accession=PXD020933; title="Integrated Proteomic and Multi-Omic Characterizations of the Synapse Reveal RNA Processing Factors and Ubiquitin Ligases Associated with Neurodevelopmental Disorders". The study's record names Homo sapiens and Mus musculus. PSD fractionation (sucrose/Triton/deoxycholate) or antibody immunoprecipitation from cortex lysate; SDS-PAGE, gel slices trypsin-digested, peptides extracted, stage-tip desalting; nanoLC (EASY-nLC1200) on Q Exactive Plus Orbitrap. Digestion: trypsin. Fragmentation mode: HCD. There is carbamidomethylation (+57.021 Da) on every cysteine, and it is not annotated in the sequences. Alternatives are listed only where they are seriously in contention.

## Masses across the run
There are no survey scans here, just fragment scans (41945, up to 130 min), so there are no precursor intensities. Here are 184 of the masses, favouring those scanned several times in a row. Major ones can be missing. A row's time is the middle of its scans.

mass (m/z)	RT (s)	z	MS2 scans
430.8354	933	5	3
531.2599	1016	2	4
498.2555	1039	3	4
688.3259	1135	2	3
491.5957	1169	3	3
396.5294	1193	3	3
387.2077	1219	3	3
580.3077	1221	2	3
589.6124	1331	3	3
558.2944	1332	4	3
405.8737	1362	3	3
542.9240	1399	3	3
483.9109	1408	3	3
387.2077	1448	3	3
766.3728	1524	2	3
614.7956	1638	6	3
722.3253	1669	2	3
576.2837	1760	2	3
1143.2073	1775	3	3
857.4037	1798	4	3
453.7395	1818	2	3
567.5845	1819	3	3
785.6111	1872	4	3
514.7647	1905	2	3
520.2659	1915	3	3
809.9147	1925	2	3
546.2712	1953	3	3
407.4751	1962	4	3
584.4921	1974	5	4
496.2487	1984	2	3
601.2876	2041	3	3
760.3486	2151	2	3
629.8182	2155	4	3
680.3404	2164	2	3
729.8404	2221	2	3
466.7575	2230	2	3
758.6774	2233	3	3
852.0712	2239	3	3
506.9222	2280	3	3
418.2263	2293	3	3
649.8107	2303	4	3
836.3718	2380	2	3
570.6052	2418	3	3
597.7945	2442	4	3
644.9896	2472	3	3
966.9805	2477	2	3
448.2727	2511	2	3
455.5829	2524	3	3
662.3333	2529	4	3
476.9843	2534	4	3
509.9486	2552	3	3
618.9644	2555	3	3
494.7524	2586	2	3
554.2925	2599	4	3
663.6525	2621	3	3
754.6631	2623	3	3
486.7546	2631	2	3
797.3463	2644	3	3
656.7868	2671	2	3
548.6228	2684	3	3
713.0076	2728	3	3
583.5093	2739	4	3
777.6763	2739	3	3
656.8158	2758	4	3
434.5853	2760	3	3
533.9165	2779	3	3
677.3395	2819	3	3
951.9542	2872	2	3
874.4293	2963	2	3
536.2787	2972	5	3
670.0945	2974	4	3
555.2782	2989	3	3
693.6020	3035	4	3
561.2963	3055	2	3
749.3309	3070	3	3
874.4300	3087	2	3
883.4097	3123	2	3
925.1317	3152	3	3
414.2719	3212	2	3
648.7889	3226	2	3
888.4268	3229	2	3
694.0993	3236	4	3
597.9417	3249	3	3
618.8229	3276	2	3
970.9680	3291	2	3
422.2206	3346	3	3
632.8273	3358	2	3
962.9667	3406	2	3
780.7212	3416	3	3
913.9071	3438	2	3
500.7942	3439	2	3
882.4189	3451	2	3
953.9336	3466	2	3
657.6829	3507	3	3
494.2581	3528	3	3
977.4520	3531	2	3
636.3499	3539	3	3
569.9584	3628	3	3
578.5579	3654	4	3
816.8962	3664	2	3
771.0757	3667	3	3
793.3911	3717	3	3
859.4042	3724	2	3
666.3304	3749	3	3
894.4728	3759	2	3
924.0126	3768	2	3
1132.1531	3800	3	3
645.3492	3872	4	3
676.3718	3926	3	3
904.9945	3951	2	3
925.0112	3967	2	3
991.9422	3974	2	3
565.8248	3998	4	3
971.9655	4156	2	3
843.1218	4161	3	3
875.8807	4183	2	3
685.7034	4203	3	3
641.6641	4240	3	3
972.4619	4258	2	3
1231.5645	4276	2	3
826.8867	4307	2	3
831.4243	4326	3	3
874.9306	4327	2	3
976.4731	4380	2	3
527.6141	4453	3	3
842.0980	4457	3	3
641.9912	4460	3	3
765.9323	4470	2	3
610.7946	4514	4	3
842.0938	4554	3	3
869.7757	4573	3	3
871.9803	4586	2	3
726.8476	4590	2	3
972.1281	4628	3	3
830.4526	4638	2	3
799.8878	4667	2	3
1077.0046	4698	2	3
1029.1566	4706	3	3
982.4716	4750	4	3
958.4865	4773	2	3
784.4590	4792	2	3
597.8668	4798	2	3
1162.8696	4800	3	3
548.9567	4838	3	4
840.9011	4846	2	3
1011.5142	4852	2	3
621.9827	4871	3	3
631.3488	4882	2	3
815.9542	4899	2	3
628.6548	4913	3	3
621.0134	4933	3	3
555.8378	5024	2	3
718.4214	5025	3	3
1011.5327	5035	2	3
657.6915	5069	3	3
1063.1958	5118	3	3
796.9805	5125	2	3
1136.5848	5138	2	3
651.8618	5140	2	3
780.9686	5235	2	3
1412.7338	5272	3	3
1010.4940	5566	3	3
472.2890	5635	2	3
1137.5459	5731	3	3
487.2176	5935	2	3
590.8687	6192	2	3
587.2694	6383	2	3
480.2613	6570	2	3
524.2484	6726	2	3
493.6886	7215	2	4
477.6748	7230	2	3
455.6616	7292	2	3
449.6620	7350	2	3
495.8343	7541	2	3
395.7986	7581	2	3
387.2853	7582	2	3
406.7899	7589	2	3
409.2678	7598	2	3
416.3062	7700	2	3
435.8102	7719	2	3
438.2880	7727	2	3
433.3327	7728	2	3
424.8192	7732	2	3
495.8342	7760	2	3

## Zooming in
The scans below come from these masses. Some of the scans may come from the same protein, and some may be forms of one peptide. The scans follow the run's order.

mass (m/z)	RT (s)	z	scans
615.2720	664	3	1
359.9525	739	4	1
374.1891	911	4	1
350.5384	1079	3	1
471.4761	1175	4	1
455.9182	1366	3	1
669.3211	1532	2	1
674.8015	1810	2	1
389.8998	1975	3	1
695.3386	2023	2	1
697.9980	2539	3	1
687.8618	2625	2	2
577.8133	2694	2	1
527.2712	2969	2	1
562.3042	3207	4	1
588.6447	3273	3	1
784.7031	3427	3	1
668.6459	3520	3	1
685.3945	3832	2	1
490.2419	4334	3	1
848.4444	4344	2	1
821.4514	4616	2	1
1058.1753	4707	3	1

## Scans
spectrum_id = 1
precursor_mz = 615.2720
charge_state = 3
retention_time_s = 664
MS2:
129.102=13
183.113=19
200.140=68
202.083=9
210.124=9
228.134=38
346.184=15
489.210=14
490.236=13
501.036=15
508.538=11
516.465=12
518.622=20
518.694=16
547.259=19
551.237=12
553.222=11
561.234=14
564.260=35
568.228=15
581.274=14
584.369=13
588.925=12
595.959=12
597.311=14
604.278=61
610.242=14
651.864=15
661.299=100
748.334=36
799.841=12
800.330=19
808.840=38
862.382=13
What each peak is:
* 200.14 = a2
* 202.08 = int. GGS
* 210.12 = b2-18
* 228.13 = b2
* 346.18 = y4
* 490.24 = y6
* 547.26 = y7
* 604.28 = y8
* 661.30 = y9
* 748.33 = y10
* 799.84 = y24-18(2+)
* 800.33 = y24-17(2+)
* 808.84 = y24(2+)
* 862.38 = y12
ID: QVPGGGGGGGSGGGGGSGGGGSGGGR
Confidence: very likely, 90%
From: Signal recognition particle subunit SRP68 (SRP68, Q9UHB9)

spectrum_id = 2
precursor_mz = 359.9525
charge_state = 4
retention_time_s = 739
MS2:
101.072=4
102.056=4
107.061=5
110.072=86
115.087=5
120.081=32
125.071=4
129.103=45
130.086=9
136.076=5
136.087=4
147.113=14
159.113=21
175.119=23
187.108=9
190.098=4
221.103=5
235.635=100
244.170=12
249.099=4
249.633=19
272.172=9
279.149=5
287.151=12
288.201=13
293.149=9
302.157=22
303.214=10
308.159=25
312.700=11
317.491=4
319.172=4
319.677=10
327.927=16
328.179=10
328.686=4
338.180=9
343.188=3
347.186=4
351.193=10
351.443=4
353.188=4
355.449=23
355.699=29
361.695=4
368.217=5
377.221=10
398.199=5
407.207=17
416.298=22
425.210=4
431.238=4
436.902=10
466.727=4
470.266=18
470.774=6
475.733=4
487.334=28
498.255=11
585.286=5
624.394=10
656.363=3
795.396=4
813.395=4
What each peak is:
* 102.06 = E immonium
* 110.07 = H immonium
* 120.08 = F immonium
* 129.10 = y1-18
* 130.09 = y1-17
* 147.11 = y1
* 159.11 = int. SV-28
* 187.11 = int. SV
* 244.17 = y4(2+)
* 249.63 = b4(2+)
* 287.15 = b2-17
* 293.15 = b5(2+)
* 303.21 = y2
* 312.70 = y5(2+)
* 317.49 = b8(3+)
* 343.19 = b3-18
* 355.45 = p-18(4+)
* 355.70 = p-17(4+)
* 368.22 = y6-18(2+)
* 377.22 = y6(2+)
* 398.20 = b7-18(2+)
* 407.21 = b7(2+)
* 416.30 = y3
* 466.73 = b8-18(2+)
* 470.27 = y8(2+)
* 475.73 = b8(2+)
* 487.33 = y4
* 498.26 = b4
* 585.29 = b5
* 624.39 = y5
* 795.40 = b7-18
* 813.40 = b7
ID: FRGHSVEHALRK
Confidence: near certain, 99%
From: Heat shock 70 kDa protein 12A (HSPA12A, O43301)

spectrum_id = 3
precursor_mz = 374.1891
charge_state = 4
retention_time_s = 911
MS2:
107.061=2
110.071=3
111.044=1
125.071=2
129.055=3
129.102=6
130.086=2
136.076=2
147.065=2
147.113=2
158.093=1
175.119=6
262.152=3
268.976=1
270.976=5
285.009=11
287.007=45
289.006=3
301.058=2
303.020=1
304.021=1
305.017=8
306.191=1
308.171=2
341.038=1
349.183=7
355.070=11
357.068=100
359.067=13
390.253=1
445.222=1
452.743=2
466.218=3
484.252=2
What each peak is:
* 110.07 = H immonium
* 158.09 = y1-17
* 175.12 = y1
* 262.15 = y2
* 308.17 = b3
* 349.18 = y3
* 466.22 = b8(2+)
ID: VAHVEHEETLSSR
Confidence: very likely, 90%
From: Glypican-3 (GPC3, P51654)

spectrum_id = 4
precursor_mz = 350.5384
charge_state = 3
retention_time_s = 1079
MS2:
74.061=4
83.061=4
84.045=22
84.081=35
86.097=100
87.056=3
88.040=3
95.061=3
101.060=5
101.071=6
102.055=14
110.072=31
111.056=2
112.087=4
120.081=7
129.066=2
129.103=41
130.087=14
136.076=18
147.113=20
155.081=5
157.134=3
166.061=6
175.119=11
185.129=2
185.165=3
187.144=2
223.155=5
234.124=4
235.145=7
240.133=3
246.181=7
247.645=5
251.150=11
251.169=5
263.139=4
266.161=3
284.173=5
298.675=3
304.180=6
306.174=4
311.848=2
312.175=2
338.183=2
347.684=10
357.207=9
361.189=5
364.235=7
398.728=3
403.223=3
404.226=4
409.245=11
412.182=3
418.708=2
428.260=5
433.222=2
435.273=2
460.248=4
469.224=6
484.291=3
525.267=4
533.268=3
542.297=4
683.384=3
What each peak is:
* 74.06 = y1(2+)
* 84.05 = E-18 immonium
* 84.08 = K-17 immonium
* 86.10 = L/I immonium
* 87.06 = N immonium
* 102.06 = E immonium
* 129.10 = y1-18
* 130.09 = y1-17
* 136.08 = Y immonium
* 147.11 = y1
* 246.18 = y2
* 263.14 = b5-17(2+)
* 409.25 = y3
* 460.25 = y8-17(2+)
* 525.27 = b5-17
* 542.30 = b5
ID: IKGENVYVK
Confidence: near certain, 99%
From: Isoform 2 of Band 4.1-like protein 3 (Epb41l3, Q9WV92-2, Mus musculus)

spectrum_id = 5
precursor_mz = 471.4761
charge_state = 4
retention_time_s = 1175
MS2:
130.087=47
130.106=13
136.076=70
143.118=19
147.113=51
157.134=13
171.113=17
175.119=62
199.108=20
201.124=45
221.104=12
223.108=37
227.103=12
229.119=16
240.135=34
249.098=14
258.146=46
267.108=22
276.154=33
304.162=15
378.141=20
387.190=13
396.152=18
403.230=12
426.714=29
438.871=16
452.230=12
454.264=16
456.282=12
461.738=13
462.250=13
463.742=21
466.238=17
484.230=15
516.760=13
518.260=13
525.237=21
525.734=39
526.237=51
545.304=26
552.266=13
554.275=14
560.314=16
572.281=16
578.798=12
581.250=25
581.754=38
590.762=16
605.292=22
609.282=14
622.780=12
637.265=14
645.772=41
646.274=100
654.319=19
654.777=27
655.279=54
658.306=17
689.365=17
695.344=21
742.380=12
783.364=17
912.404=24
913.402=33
What each peak is:
* 136.08 = Y immonium
* 175.12 = y1
* 304.16 = y2
* 426.71 = y6(2+)
* 456.28 = b4
* 484.23 = y7(2+)
* 560.31 = y4
* 689.37 = y5
ID: KVLDANNCDYEQKER at M+1
Confidence: very likely, 90%
From: Serine/threonine-protein kinase MARK1 (MARK1, Q9P0L2)

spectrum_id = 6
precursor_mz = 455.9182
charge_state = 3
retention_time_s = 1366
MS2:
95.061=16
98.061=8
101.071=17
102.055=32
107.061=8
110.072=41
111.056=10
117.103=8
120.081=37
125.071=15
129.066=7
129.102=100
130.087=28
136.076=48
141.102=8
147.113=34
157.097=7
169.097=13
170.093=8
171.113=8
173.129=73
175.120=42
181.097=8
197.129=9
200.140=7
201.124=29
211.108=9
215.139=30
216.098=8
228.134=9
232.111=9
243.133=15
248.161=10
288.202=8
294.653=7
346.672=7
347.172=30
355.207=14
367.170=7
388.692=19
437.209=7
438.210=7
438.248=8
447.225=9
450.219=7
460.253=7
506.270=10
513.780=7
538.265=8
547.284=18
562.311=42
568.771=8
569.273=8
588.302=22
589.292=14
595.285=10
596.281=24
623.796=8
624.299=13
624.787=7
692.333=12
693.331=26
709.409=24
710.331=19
What each peak is:
* 101.07 = Q immonium
* 102.06 = E immonium
* 129.10 = y1-18
* 130.09 = y1-17
* 147.11 = y1
* 215.14 = a2
* 243.13 = b2
* 294.65 = y5(2+)
* 438.25 = b8(2+)
* 513.78 = y9(2+)
* 562.31 = y10(2+)
* 588.30 = y5
ID: IEPPKNVPSQEK
Confidence: very likely, 90%
From: Electroneutral sodium bicarbonate exchanger 1 (SLC4A8, Q2Y0W8) (or a close relative)

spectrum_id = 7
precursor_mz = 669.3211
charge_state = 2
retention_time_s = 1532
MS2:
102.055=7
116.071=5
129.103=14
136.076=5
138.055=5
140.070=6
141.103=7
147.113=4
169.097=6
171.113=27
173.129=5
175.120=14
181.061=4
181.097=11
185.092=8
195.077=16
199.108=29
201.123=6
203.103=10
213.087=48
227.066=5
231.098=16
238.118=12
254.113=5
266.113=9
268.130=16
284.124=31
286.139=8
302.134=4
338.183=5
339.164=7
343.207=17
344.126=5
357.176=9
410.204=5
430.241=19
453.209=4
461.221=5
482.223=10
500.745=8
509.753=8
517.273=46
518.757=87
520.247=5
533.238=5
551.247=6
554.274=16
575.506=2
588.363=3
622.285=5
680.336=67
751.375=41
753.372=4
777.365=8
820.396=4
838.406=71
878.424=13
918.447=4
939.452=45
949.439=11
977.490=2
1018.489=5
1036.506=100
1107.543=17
What each peak is:
* 102.06 = a1
* 136.08 = Y immonium
* 141.10 = int. AP-28
* 169.10 = int. AP
* 171.11 = int. PT-28
* 175.12 = y1
* 181.10 = int. PT-18
* 185.09 = int. SP
* 199.11 = int. PT
* 203.10 = a2
* 213.09 = b2-18
* 231.10 = b2
* 268.13 = int. PTS-18
* 284.12 = b3-18
* 286.14 = int. PTS
* 302.13 = b3
* 343.21 = y3
* 357.18 = int. APTS
* 430.24 = y4
* 461.22 = y9-18(2+)
* 482.22 = b5-18
* 509.75 = y10-18(2+)
* 517.27 = y5
* 518.76 = y10(2+)
* 554.27 = y11(2+)
* 680.34 = y6
* 751.38 = y7
* 820.40 = y8-18
* 838.41 = y8
* 939.45 = y9
* 1018.49 = y10-18
* 1036.51 = y10
* 1107.54 = y11
ID: ETAPTSAYSSPAR
Confidence: near certain, 99%
From: Heat shock 70 kDa protein 12A (HSPA12A, O43301)

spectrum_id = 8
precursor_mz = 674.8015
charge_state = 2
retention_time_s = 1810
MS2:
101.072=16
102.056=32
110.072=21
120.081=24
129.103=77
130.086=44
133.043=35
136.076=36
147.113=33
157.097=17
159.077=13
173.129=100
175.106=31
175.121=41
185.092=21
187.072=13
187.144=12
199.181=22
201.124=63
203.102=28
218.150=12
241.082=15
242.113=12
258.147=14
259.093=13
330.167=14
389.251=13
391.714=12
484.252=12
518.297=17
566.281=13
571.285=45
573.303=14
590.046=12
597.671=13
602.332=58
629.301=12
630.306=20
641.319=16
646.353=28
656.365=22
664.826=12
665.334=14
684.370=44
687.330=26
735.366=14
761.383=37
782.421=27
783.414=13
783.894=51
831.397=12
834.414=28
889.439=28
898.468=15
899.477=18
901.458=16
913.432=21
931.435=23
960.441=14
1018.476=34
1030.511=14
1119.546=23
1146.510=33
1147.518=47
What each peak is:
* 102.06 = E immonium
* 129.10 = y1-18
* 130.09 = y1-17
* 147.11 = y1
* 175.11 = a2
* 185.09 = b2-18
* 203.10 = b2
* 242.11 = b3-18
* 602.33 = y5
* 831.40 = y7
* 960.44 = y8
* 1146.51 = y10
ID: TTGEENDPATWK
Confidence: very likely, 90%
From: Isoform 6 of Dynamin-1-like protein (DNM1L, O00429-6) (or a close relative)
Probable second peptide in the scan: SLEEQDQETLR (2+), giving y1 175.12, b2 201.12, b3 330.17, y3 389.25, y5 646.35, y6 761.38, y7 889.44, y8 1018.48, y9 1147.52

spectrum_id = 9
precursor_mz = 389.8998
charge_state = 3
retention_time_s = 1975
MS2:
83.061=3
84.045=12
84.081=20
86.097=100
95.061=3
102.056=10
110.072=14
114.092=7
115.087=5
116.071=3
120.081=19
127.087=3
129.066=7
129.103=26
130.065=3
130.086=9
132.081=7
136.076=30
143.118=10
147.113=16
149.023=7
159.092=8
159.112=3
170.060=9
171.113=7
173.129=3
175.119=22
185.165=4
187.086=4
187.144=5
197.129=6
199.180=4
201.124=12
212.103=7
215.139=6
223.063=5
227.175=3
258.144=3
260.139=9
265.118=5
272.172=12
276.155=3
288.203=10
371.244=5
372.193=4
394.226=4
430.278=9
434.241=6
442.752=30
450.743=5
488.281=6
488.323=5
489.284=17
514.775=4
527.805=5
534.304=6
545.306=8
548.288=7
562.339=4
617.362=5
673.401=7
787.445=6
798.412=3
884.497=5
What each peak is:
* 84.08 = K-17 immonium
* 86.10 = L/I immonium
* 143.12 = a2
* 171.11 = b2
* 175.12 = y1
* 394.23 = y7(2+)
* 430.28 = y4
* 434.24 = y8-17(2+)
* 442.75 = y8(2+)
* 488.28 = b10-18(2+)
* 527.81 = y10(2+)
* 545.31 = y5
* 673.40 = y6
* 787.45 = y7
* 884.50 = y8
ID: LGLPNKDGVVR
Confidence: near certain, 99%
From: Tuberin (TSC2, P49815)

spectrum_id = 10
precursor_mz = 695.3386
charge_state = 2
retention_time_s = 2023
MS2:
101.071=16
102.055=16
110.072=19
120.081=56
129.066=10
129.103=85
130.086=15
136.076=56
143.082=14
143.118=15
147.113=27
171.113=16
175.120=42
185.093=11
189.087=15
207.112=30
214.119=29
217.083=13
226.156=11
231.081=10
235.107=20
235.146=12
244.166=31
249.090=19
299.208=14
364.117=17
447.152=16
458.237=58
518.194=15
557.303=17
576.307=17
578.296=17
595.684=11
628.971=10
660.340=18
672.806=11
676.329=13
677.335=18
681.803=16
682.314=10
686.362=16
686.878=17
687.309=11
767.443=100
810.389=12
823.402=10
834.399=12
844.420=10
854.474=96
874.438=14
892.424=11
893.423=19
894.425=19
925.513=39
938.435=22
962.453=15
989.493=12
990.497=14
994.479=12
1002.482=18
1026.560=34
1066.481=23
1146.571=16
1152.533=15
What each peak is:
* 102.06 = E immonium
* 175.12 = y1
* 189.09 = a2
* 217.08 = b2
* 364.12 = b3
* 447.15 = b4-18
* 458.24 = y4
* 518.19 = b5-18
* 557.30 = y5
* 578.30 = y11-18(2+)
* 767.44 = y7
* 854.47 = y8
* 925.51 = y9
* 1026.56 = y10
ID: SEM[Oxidation]TASPLVGPER
Confidence: near certain, 99%
From: Serine/threonine-protein kinase MARK1 (MARK1, Q9P0L2)

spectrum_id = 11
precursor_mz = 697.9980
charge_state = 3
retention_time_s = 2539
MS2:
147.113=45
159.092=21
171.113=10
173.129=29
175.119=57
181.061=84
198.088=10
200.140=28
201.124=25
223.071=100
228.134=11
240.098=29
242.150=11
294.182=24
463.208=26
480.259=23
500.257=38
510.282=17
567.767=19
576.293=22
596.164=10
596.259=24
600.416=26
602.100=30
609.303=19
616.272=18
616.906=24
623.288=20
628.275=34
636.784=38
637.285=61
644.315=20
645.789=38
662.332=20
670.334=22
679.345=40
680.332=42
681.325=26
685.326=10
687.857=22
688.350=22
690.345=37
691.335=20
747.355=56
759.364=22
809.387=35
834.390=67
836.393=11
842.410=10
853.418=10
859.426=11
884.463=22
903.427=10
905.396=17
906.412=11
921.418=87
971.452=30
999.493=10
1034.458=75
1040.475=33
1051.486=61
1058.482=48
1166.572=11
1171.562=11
What each peak is:
* 175.12 = y1
* 463.21 = y3
* 576.29 = y4
* 645.79 = y12-17(2+)
* 690.35 = y5
* 747.36 = y6
* 834.39 = y7
* 842.41 = b8
* 903.43 = y8-18
* 921.42 = y8
* 971.45 = b9
* 1040.48 = b10-18
* 1058.48 = b10
* 1171.56 = b11
ID: KPPEFEGGESLSSGNLCQR
Confidence: near certain, 99%
From: Serine/threonine-protein kinase MARK1 (MARK1, Q9P0L2)

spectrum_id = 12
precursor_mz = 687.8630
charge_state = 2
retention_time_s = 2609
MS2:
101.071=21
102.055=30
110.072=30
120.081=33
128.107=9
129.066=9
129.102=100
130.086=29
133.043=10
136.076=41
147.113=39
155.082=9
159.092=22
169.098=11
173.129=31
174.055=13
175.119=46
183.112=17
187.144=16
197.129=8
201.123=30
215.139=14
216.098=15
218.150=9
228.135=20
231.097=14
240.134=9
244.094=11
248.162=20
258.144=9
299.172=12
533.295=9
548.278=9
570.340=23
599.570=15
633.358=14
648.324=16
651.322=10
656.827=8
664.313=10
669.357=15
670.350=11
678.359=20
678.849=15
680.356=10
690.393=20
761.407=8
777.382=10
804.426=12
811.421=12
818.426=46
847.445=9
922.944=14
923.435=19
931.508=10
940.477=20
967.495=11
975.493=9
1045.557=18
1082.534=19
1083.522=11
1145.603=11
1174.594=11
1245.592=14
What each peak is:
* 102.06 = E immonium
* 129.10 = y1-18
* 130.09 = y1-17
* 147.11 = y1
* 173.13 = a2
* 183.11 = b2-18
* 201.12 = b2
* 218.15 = y2
* 533.30 = y5
* 648.32 = y6
* 678.85 = p-18(2+)
* 761.41 = y7
* 818.43 = y8
* 931.51 = y9
* 1045.56 = y10
* 1174.59 = y11
ID: VTENLGLDSEVAK
Confidence: near certain, 99%
From: Contactin-associated protein-like 5 (CNTNAP5, Q8WYK1)

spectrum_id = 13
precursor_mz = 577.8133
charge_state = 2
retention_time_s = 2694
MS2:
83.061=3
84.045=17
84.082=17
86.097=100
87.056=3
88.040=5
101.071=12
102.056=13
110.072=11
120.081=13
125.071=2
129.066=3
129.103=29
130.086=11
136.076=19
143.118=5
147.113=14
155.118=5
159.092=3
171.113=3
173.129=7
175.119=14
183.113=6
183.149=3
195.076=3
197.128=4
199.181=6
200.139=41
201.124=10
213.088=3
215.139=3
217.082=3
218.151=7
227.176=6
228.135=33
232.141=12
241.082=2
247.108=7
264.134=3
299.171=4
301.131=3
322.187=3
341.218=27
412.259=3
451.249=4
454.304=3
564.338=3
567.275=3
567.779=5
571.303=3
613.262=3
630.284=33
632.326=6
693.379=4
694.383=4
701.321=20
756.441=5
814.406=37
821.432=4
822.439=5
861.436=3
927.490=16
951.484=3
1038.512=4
What each peak is:
* 84.05 = E-18 immonium
* 86.10 = L/I immonium
* 87.06 = a1
* 88.04 = D immonium
* 102.06 = E immonium
* 175.12 = y1
* 199.18 = int. LI-28
* 200.14 = a2
* 227.18 = int. LI
* 228.14 = b2
* 232.14 = y2
* 341.22 = b3
* 454.30 = b4
* 613.26 = y6-17
* 630.28 = y6
* 701.32 = y7
* 814.41 = y8
* 927.49 = y9
ID: NLILAPGEDGR
Confidence: near certain, 99%
From: Neurofascin (NFASC, O94856)

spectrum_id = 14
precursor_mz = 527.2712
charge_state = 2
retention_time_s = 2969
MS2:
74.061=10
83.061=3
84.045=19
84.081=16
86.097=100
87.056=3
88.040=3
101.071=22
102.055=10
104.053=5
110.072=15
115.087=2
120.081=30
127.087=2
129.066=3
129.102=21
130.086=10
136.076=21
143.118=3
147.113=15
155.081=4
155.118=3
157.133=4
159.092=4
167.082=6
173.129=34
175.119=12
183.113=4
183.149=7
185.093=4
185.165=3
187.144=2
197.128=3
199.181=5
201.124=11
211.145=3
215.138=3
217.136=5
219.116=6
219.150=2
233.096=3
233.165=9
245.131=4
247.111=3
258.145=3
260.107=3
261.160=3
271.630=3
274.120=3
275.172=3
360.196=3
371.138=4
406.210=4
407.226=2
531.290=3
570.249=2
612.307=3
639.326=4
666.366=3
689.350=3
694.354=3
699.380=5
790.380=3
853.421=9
What each peak is:
* 74.06 = a1
* 88.04 = D immonium
* 120.08 = F immonium
* 136.08 = Y immonium
* 173.13 = a2
* 175.12 = y1
* 183.11 = b2-18
* 201.12 = b2
* 639.33 = y5
* 853.42 = y7
ID: TVDVYFGPR
Confidence: toss-up, 55%
From: Kin of IRRE-like protein 3 (KIRREL3, Q8IZU9), if the peptide is right

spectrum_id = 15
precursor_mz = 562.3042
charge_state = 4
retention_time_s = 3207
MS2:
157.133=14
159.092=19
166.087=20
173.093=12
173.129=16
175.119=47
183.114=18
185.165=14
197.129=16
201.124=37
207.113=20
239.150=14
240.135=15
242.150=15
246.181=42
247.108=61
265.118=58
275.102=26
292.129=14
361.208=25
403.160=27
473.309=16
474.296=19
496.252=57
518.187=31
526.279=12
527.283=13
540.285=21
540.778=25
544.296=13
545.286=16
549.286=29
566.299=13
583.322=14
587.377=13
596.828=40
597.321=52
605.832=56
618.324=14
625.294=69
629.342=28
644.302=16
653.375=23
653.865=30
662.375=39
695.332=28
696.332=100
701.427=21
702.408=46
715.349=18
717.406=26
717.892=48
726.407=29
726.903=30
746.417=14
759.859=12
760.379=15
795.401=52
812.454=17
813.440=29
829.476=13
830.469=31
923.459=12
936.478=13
What each peak is:
* 175.12 = y1
* 197.13 = int. PV
* 239.15 = b2-18
* 240.14 = b2-17
* 242.15 = int. LQ
* 496.25 = y4
* 540.29 = b11-18(2+)
* 540.78 = b11-17(2+)
* 549.29 = b11(2+)
* 596.83 = b12-18(2+)
* 597.32 = b12-17(2+)
* 605.83 = b12(2+)
* 625.29 = y5
* 653.38 = b13-18(2+)
* 653.87 = b13-17(2+)
* 662.38 = b13(2+)
* 696.33 = y6
* 717.41 = b14-18(2+)
* 717.89 = b14-17(2+)
* 726.41 = b14(2+)
* 726.90 = b14(2+)+i
* 795.40 = y7
* 830.47 = y15(2+)
* 923.46 = y8
ID: QKASGDSARPVLLQVAESAYR
Confidence: very likely, 90%
From: Electrogenic aspartate/glutamate antiporter SLC25A13, mitochondrial (SLC25A13, Q9UJS0)

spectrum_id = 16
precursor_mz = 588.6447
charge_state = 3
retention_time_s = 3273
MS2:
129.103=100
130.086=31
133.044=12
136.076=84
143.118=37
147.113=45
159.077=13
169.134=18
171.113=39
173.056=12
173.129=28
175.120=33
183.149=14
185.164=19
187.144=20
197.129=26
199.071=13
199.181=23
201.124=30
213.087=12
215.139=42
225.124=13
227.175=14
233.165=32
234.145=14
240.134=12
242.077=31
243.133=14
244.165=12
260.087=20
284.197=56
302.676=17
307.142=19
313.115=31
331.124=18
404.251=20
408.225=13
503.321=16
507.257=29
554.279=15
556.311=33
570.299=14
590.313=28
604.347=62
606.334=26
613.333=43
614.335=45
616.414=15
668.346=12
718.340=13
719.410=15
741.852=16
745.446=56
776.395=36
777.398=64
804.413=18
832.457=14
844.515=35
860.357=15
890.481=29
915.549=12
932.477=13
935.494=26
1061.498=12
What each peak is:
* 129.10 = y1-18
* 130.09 = y1-17
* 147.11 = y1
* 213.09 = b2-18
* 302.68 = y6(2+)
* 408.23 = y4
* 556.31 = y11-18(2+)
* 604.35 = y6
* 718.34 = b6-18
* 832.46 = y8
* 932.48 = b8
ID: ETFEKTPVEVPVGGFK
Confidence: very likely, 90%
From: Plectin (PLEC, Q15149)
Probable second peptide in the scan: DGSAVEIVGLSK (2+), giving b2 173.06, y2 234.15, b3 260.09, b4 331.12, y4 404.25, y5 503.32, y7 745.45, y8 844.52, y9 915.55

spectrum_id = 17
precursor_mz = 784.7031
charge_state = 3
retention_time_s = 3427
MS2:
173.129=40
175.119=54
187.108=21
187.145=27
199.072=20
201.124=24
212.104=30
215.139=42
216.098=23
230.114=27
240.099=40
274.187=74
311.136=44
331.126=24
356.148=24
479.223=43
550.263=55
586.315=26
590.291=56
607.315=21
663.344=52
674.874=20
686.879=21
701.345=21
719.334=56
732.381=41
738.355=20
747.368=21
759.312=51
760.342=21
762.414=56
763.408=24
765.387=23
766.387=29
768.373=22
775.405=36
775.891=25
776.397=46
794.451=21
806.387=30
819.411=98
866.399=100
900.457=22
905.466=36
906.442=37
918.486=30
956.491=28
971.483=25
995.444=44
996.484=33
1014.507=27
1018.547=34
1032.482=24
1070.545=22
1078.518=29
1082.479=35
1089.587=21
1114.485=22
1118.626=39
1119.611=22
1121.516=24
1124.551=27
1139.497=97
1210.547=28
What each peak is:
* 175.12 = y1
* 216.10 = int. AGS
* 230.11 = a2
* 240.10 = b2-18
* 274.19 = y2
* 311.14 = b3-18
* 331.13 = int. SDQ
* 590.29 = y5
* 607.32 = b11(2+)
* 719.33 = y6
* 794.45 = b7-18
* 866.40 = y7
* 995.44 = y8
* 1014.51 = b9
* 1082.48 = y9
* 1124.55 = b10-18
* 1139.50 = y10
* 1210.55 = y11
ID: EQALKELSDQAGSEFENSDVR
Confidence: near certain, 99%
From: Heat shock 70 kDa protein 12A (HSPA12A, O43301)

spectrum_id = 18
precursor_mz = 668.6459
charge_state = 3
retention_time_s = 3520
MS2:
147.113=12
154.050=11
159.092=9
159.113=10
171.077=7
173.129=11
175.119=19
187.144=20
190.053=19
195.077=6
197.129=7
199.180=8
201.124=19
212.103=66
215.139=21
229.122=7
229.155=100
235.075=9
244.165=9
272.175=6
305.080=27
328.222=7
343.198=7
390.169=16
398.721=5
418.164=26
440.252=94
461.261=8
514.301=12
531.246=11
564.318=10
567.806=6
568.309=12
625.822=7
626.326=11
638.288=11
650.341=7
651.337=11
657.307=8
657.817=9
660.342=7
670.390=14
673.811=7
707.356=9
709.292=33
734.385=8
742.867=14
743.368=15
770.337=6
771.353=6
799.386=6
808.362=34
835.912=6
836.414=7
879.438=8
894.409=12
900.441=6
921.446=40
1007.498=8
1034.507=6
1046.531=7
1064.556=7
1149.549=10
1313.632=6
What each peak is:
* 147.11 = y1
* 171.08 = b2-64
* 235.08 = b2
* 799.39 = y13(2+)
* 879.44 = y7
ID: SM[Oxidation]ATIM[Oxidation]TDEIFHDVAYK
Confidence: toss-up, 55%
From: Electroneutral sodium bicarbonate exchanger 1 (SLC4A8, Q2Y0W8), if the peptide is right

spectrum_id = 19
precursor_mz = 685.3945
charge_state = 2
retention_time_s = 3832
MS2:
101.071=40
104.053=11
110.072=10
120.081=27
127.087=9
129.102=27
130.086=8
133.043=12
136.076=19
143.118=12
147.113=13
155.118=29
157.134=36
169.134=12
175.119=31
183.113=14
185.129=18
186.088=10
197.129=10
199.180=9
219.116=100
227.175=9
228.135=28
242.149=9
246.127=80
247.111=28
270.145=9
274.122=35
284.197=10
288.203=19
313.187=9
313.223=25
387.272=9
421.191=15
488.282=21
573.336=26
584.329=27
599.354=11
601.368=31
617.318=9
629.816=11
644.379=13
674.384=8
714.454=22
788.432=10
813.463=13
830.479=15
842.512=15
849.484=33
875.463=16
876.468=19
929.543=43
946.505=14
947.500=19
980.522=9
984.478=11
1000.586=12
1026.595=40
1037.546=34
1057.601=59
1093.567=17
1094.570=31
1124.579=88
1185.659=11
What each peak is:
* 101.07 = Q immonium
* 157.13 = a2
* 175.12 = y1
* 185.13 = b2
* 288.20 = y2
* 313.19 = b3
* 488.28 = y4
* 601.37 = y5
* 714.45 = y6
* 842.51 = y7
* 929.54 = y8
* 1000.59 = y9
* 1057.60 = y10
* 1185.66 = y11
ID: ALQGASQIIAEIR
Confidence: near certain, 99%
From: Dynamin-1-like protein (DNM1L, O00429)
Probable second peptide in the scan: LGGIPVGVVAVETR (2+), giving b3 228.14, y6 674.38, y8 830.48, y10 1026.60

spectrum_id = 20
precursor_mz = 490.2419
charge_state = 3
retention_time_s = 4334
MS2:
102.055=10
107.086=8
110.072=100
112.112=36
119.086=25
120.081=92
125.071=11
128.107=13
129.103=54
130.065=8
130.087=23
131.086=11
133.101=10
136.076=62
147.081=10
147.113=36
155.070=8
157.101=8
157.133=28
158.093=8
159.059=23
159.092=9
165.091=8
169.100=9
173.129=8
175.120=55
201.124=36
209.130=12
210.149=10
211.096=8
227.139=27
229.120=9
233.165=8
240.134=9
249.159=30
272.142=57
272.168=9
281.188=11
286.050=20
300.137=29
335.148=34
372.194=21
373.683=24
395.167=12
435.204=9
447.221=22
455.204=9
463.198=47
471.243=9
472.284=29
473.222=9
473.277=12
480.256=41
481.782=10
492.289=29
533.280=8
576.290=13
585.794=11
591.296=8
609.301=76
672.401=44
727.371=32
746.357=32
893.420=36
What each peak is:
* 102.06 = E immonium
* 110.07 = H immonium
* 112.11 = a1
* 120.08 = F immonium
* 136.08 = Y immonium
* 158.09 = y1-17
* 175.12 = y1
* 272.14 = a2
* 300.14 = b2
* 373.68 = y6(2+)
* 435.20 = a3
* 447.22 = y7(2+)
* 463.20 = b3
* 480.26 = y4
* 576.29 = b4
* 591.30 = y5-18
* 609.30 = y5
* 746.36 = y6
* 893.42 = y7
ID: [Delta:H(2)C(2)]-ICYIFHETFGR
Confidence: very likely, 90%
From: Dynamin-1-like protein (DNM1L, O00429)

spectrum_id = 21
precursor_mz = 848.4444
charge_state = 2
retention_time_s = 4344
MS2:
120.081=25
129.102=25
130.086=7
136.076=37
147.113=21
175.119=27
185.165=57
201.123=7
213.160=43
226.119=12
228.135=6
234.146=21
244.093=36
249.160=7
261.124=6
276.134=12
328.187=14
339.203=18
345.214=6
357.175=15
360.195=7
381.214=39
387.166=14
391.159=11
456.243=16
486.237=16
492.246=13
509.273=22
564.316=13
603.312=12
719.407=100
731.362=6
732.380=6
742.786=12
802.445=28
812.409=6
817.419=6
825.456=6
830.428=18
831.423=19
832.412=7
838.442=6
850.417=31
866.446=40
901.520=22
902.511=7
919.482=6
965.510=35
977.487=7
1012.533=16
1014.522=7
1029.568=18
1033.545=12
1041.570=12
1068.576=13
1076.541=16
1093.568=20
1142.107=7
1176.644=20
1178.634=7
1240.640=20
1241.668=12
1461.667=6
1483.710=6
What each peak is:
* 120.08 = F immonium
* 129.10 = y1-18
* 130.09 = y1-17
* 147.11 = y1
* 185.17 = a2
* 213.16 = b2
* 228.14 = int. QV
* 234.15 = y2
* 244.09 = int. DQ
* 276.13 = int. QF
* 328.19 = b3
* 339.20 = int. PLQ
* 357.18 = int. LDQ
* 381.21 = y3
* 391.16 = int. DQF
* 456.24 = b4
* 486.24 = int. M[Oxidation]PLQ
* 492.25 = y4-17
* 509.27 = y4
* 603.31 = b5
* 719.41 = y6
* 731.36 = b6
* 802.45 = a7
* 830.43 = b7
* 866.45 = y7
* 965.51 = y8
* 977.49 = b8
* 1029.57 = y9-64
* 1076.54 = y9-17
* 1093.57 = y9
* 1176.64 = y10-64
* 1240.64 = y10
* 1483.71 = y12
ID: VLDQFQVM[Oxidation]PLQFSK
Confidence: near certain, 99%
From: VPS10 domain-containing receptor SorCS2 (SORCS2, Q96PQ0)

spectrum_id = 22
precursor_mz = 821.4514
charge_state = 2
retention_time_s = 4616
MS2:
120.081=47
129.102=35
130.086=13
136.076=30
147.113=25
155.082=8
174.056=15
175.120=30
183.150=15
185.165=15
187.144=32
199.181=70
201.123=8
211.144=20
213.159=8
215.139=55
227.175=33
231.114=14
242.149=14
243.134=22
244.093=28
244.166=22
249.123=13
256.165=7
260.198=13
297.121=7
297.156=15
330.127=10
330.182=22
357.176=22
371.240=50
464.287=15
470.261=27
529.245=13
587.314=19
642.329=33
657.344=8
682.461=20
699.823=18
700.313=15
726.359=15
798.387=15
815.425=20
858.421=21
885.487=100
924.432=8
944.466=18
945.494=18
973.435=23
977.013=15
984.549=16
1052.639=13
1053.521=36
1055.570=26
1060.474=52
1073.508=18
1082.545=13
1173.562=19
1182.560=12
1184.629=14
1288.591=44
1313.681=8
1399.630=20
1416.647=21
What each peak is:
* 129.10 = y1-18
* 130.09 = y1-17
* 147.11 = y1
* 187.14 = a2
* 215.14 = b2
* 244.17 = y2
* 330.13 = int. EEA
* 529.25 = int. PLSCA
* 642.33 = int. PLSCAL
* 657.34 = b6
* 885.49 = y8
* 984.55 = y9
* 1184.63 = y11
* 1313.68 = y12
ID: TLLEEAVPLSCALPK at M+1
Confidence: near certain, 99%
From: CAP-Gly domain-containing linker protein 3 (CLIP3, Q96DZ5)

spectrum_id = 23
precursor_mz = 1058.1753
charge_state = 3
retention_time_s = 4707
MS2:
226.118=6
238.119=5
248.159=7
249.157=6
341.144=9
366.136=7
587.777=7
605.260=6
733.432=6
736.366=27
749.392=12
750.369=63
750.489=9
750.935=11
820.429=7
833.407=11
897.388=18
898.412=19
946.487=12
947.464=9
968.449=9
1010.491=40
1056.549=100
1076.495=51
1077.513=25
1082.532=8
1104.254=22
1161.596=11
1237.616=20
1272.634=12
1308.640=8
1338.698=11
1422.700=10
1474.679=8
What each peak is:
* 248.16 = y2
* 341.14 = int. PNE
* 736.37 = b7
* 750.37 = y6
* 833.41 = b8
* 897.39 = y7
* 946.49 = y8-64
* 947.46 = b9
* 968.45 = b18(2+)
* 1010.49 = y8
* 1076.50 = b10
* 1237.62 = y10
* 1272.63 = b12
* 1308.64 = y11
* 1422.70 = y12
* 1474.68 = b14
ID: VVLHDGDPNEPVSDYINANIIM[Oxidation]PEFETK
Confidence: very likely, 90%
From: Tyrosine-protein phosphatase non-receptor type 11 (PTPN11, Q06124)

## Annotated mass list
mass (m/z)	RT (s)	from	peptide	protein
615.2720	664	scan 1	QVPGGGGGGGSGGGGGSGGGGSGGGR	SRP68
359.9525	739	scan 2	FRGHSVEHALRK	HSPA12A
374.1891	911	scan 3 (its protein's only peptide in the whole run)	VAHVEHEETLSSR	GPC3 (rests on one peptide)
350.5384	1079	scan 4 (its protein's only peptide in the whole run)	IKGENVYVK	Epb41l3 (rests on one peptide)
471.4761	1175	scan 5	KVLDANNCDYEQKER at M+1	MARK1
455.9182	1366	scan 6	IEPPKNVPSQEK	SLC4A8 (or a close relative)
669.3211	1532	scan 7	ETAPTSAYSSPAR	HSPA12A
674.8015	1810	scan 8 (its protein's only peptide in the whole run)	TTGEENDPATWK	DNM1L (or a close relative) (rests on one peptide)
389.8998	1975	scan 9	LGLPNKDGVVR	TSC2
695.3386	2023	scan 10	SEM[Oxidation]TASPLVGPER	MARK1
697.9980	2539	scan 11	KPPEFEGGESLSSGNLCQR	MARK1
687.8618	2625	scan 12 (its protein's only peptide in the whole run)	VTENLGLDSEVAK	CNTNAP5 (rests on one peptide)
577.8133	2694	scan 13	NLILAPGEDGR	NFASC
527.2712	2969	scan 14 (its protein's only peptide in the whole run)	TVDVYFGPR (uncertain)	KIRREL3, if the peptide is right (rests on one peptide)
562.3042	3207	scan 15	QKASGDSARPVLLQVAESAYR	SLC25A13
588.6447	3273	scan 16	ETFEKTPVEVPVGGFK	PLEC
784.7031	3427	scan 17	EQALKELSDQAGSEFENSDVR	HSPA12A
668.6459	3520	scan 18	SM[Oxidation]ATIM[Oxidation]TDEIFHDVAYK (uncertain)	SLC4A8, if the peptide is right
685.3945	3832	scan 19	ALQGASQIIAEIR	DNM1L
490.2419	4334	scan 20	[Delta:H(2)C(2)]-ICYIFHETFGR	DNM1L
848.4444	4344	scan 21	VLDQFQVM[Oxidation]PLQFSK	SORCS2
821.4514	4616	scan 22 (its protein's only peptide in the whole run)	TLLEEAVPLSCALPK at M+1	CLIP3 (rests on one peptide)
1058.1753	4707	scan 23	VVLHDGDPNEPVSDYINANIIM[Oxidation]PEFETK	PTPN11

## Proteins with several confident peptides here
- Scans 2, 7 and 17: 3 peptides of Heat shock 70 kDa protein 12A (HSPA12A, O43301). These scans cover residues 14-26, 178-198 and 416-427 of its 675 residues.
- Scans 5, 10 and 11: 3 peptides of Serine/threonine-protein kinase MARK1 (MARK1, Q9P0L2). These scans cover residues 371-389, 470-482 and 723-737 of its 795 residues.
- Scans 19 and 20: 2 peptides of Dynamin-1-like protein (DNM1L, O00429). These scans cover residues 366-376 and 719-731 of its 736 residues.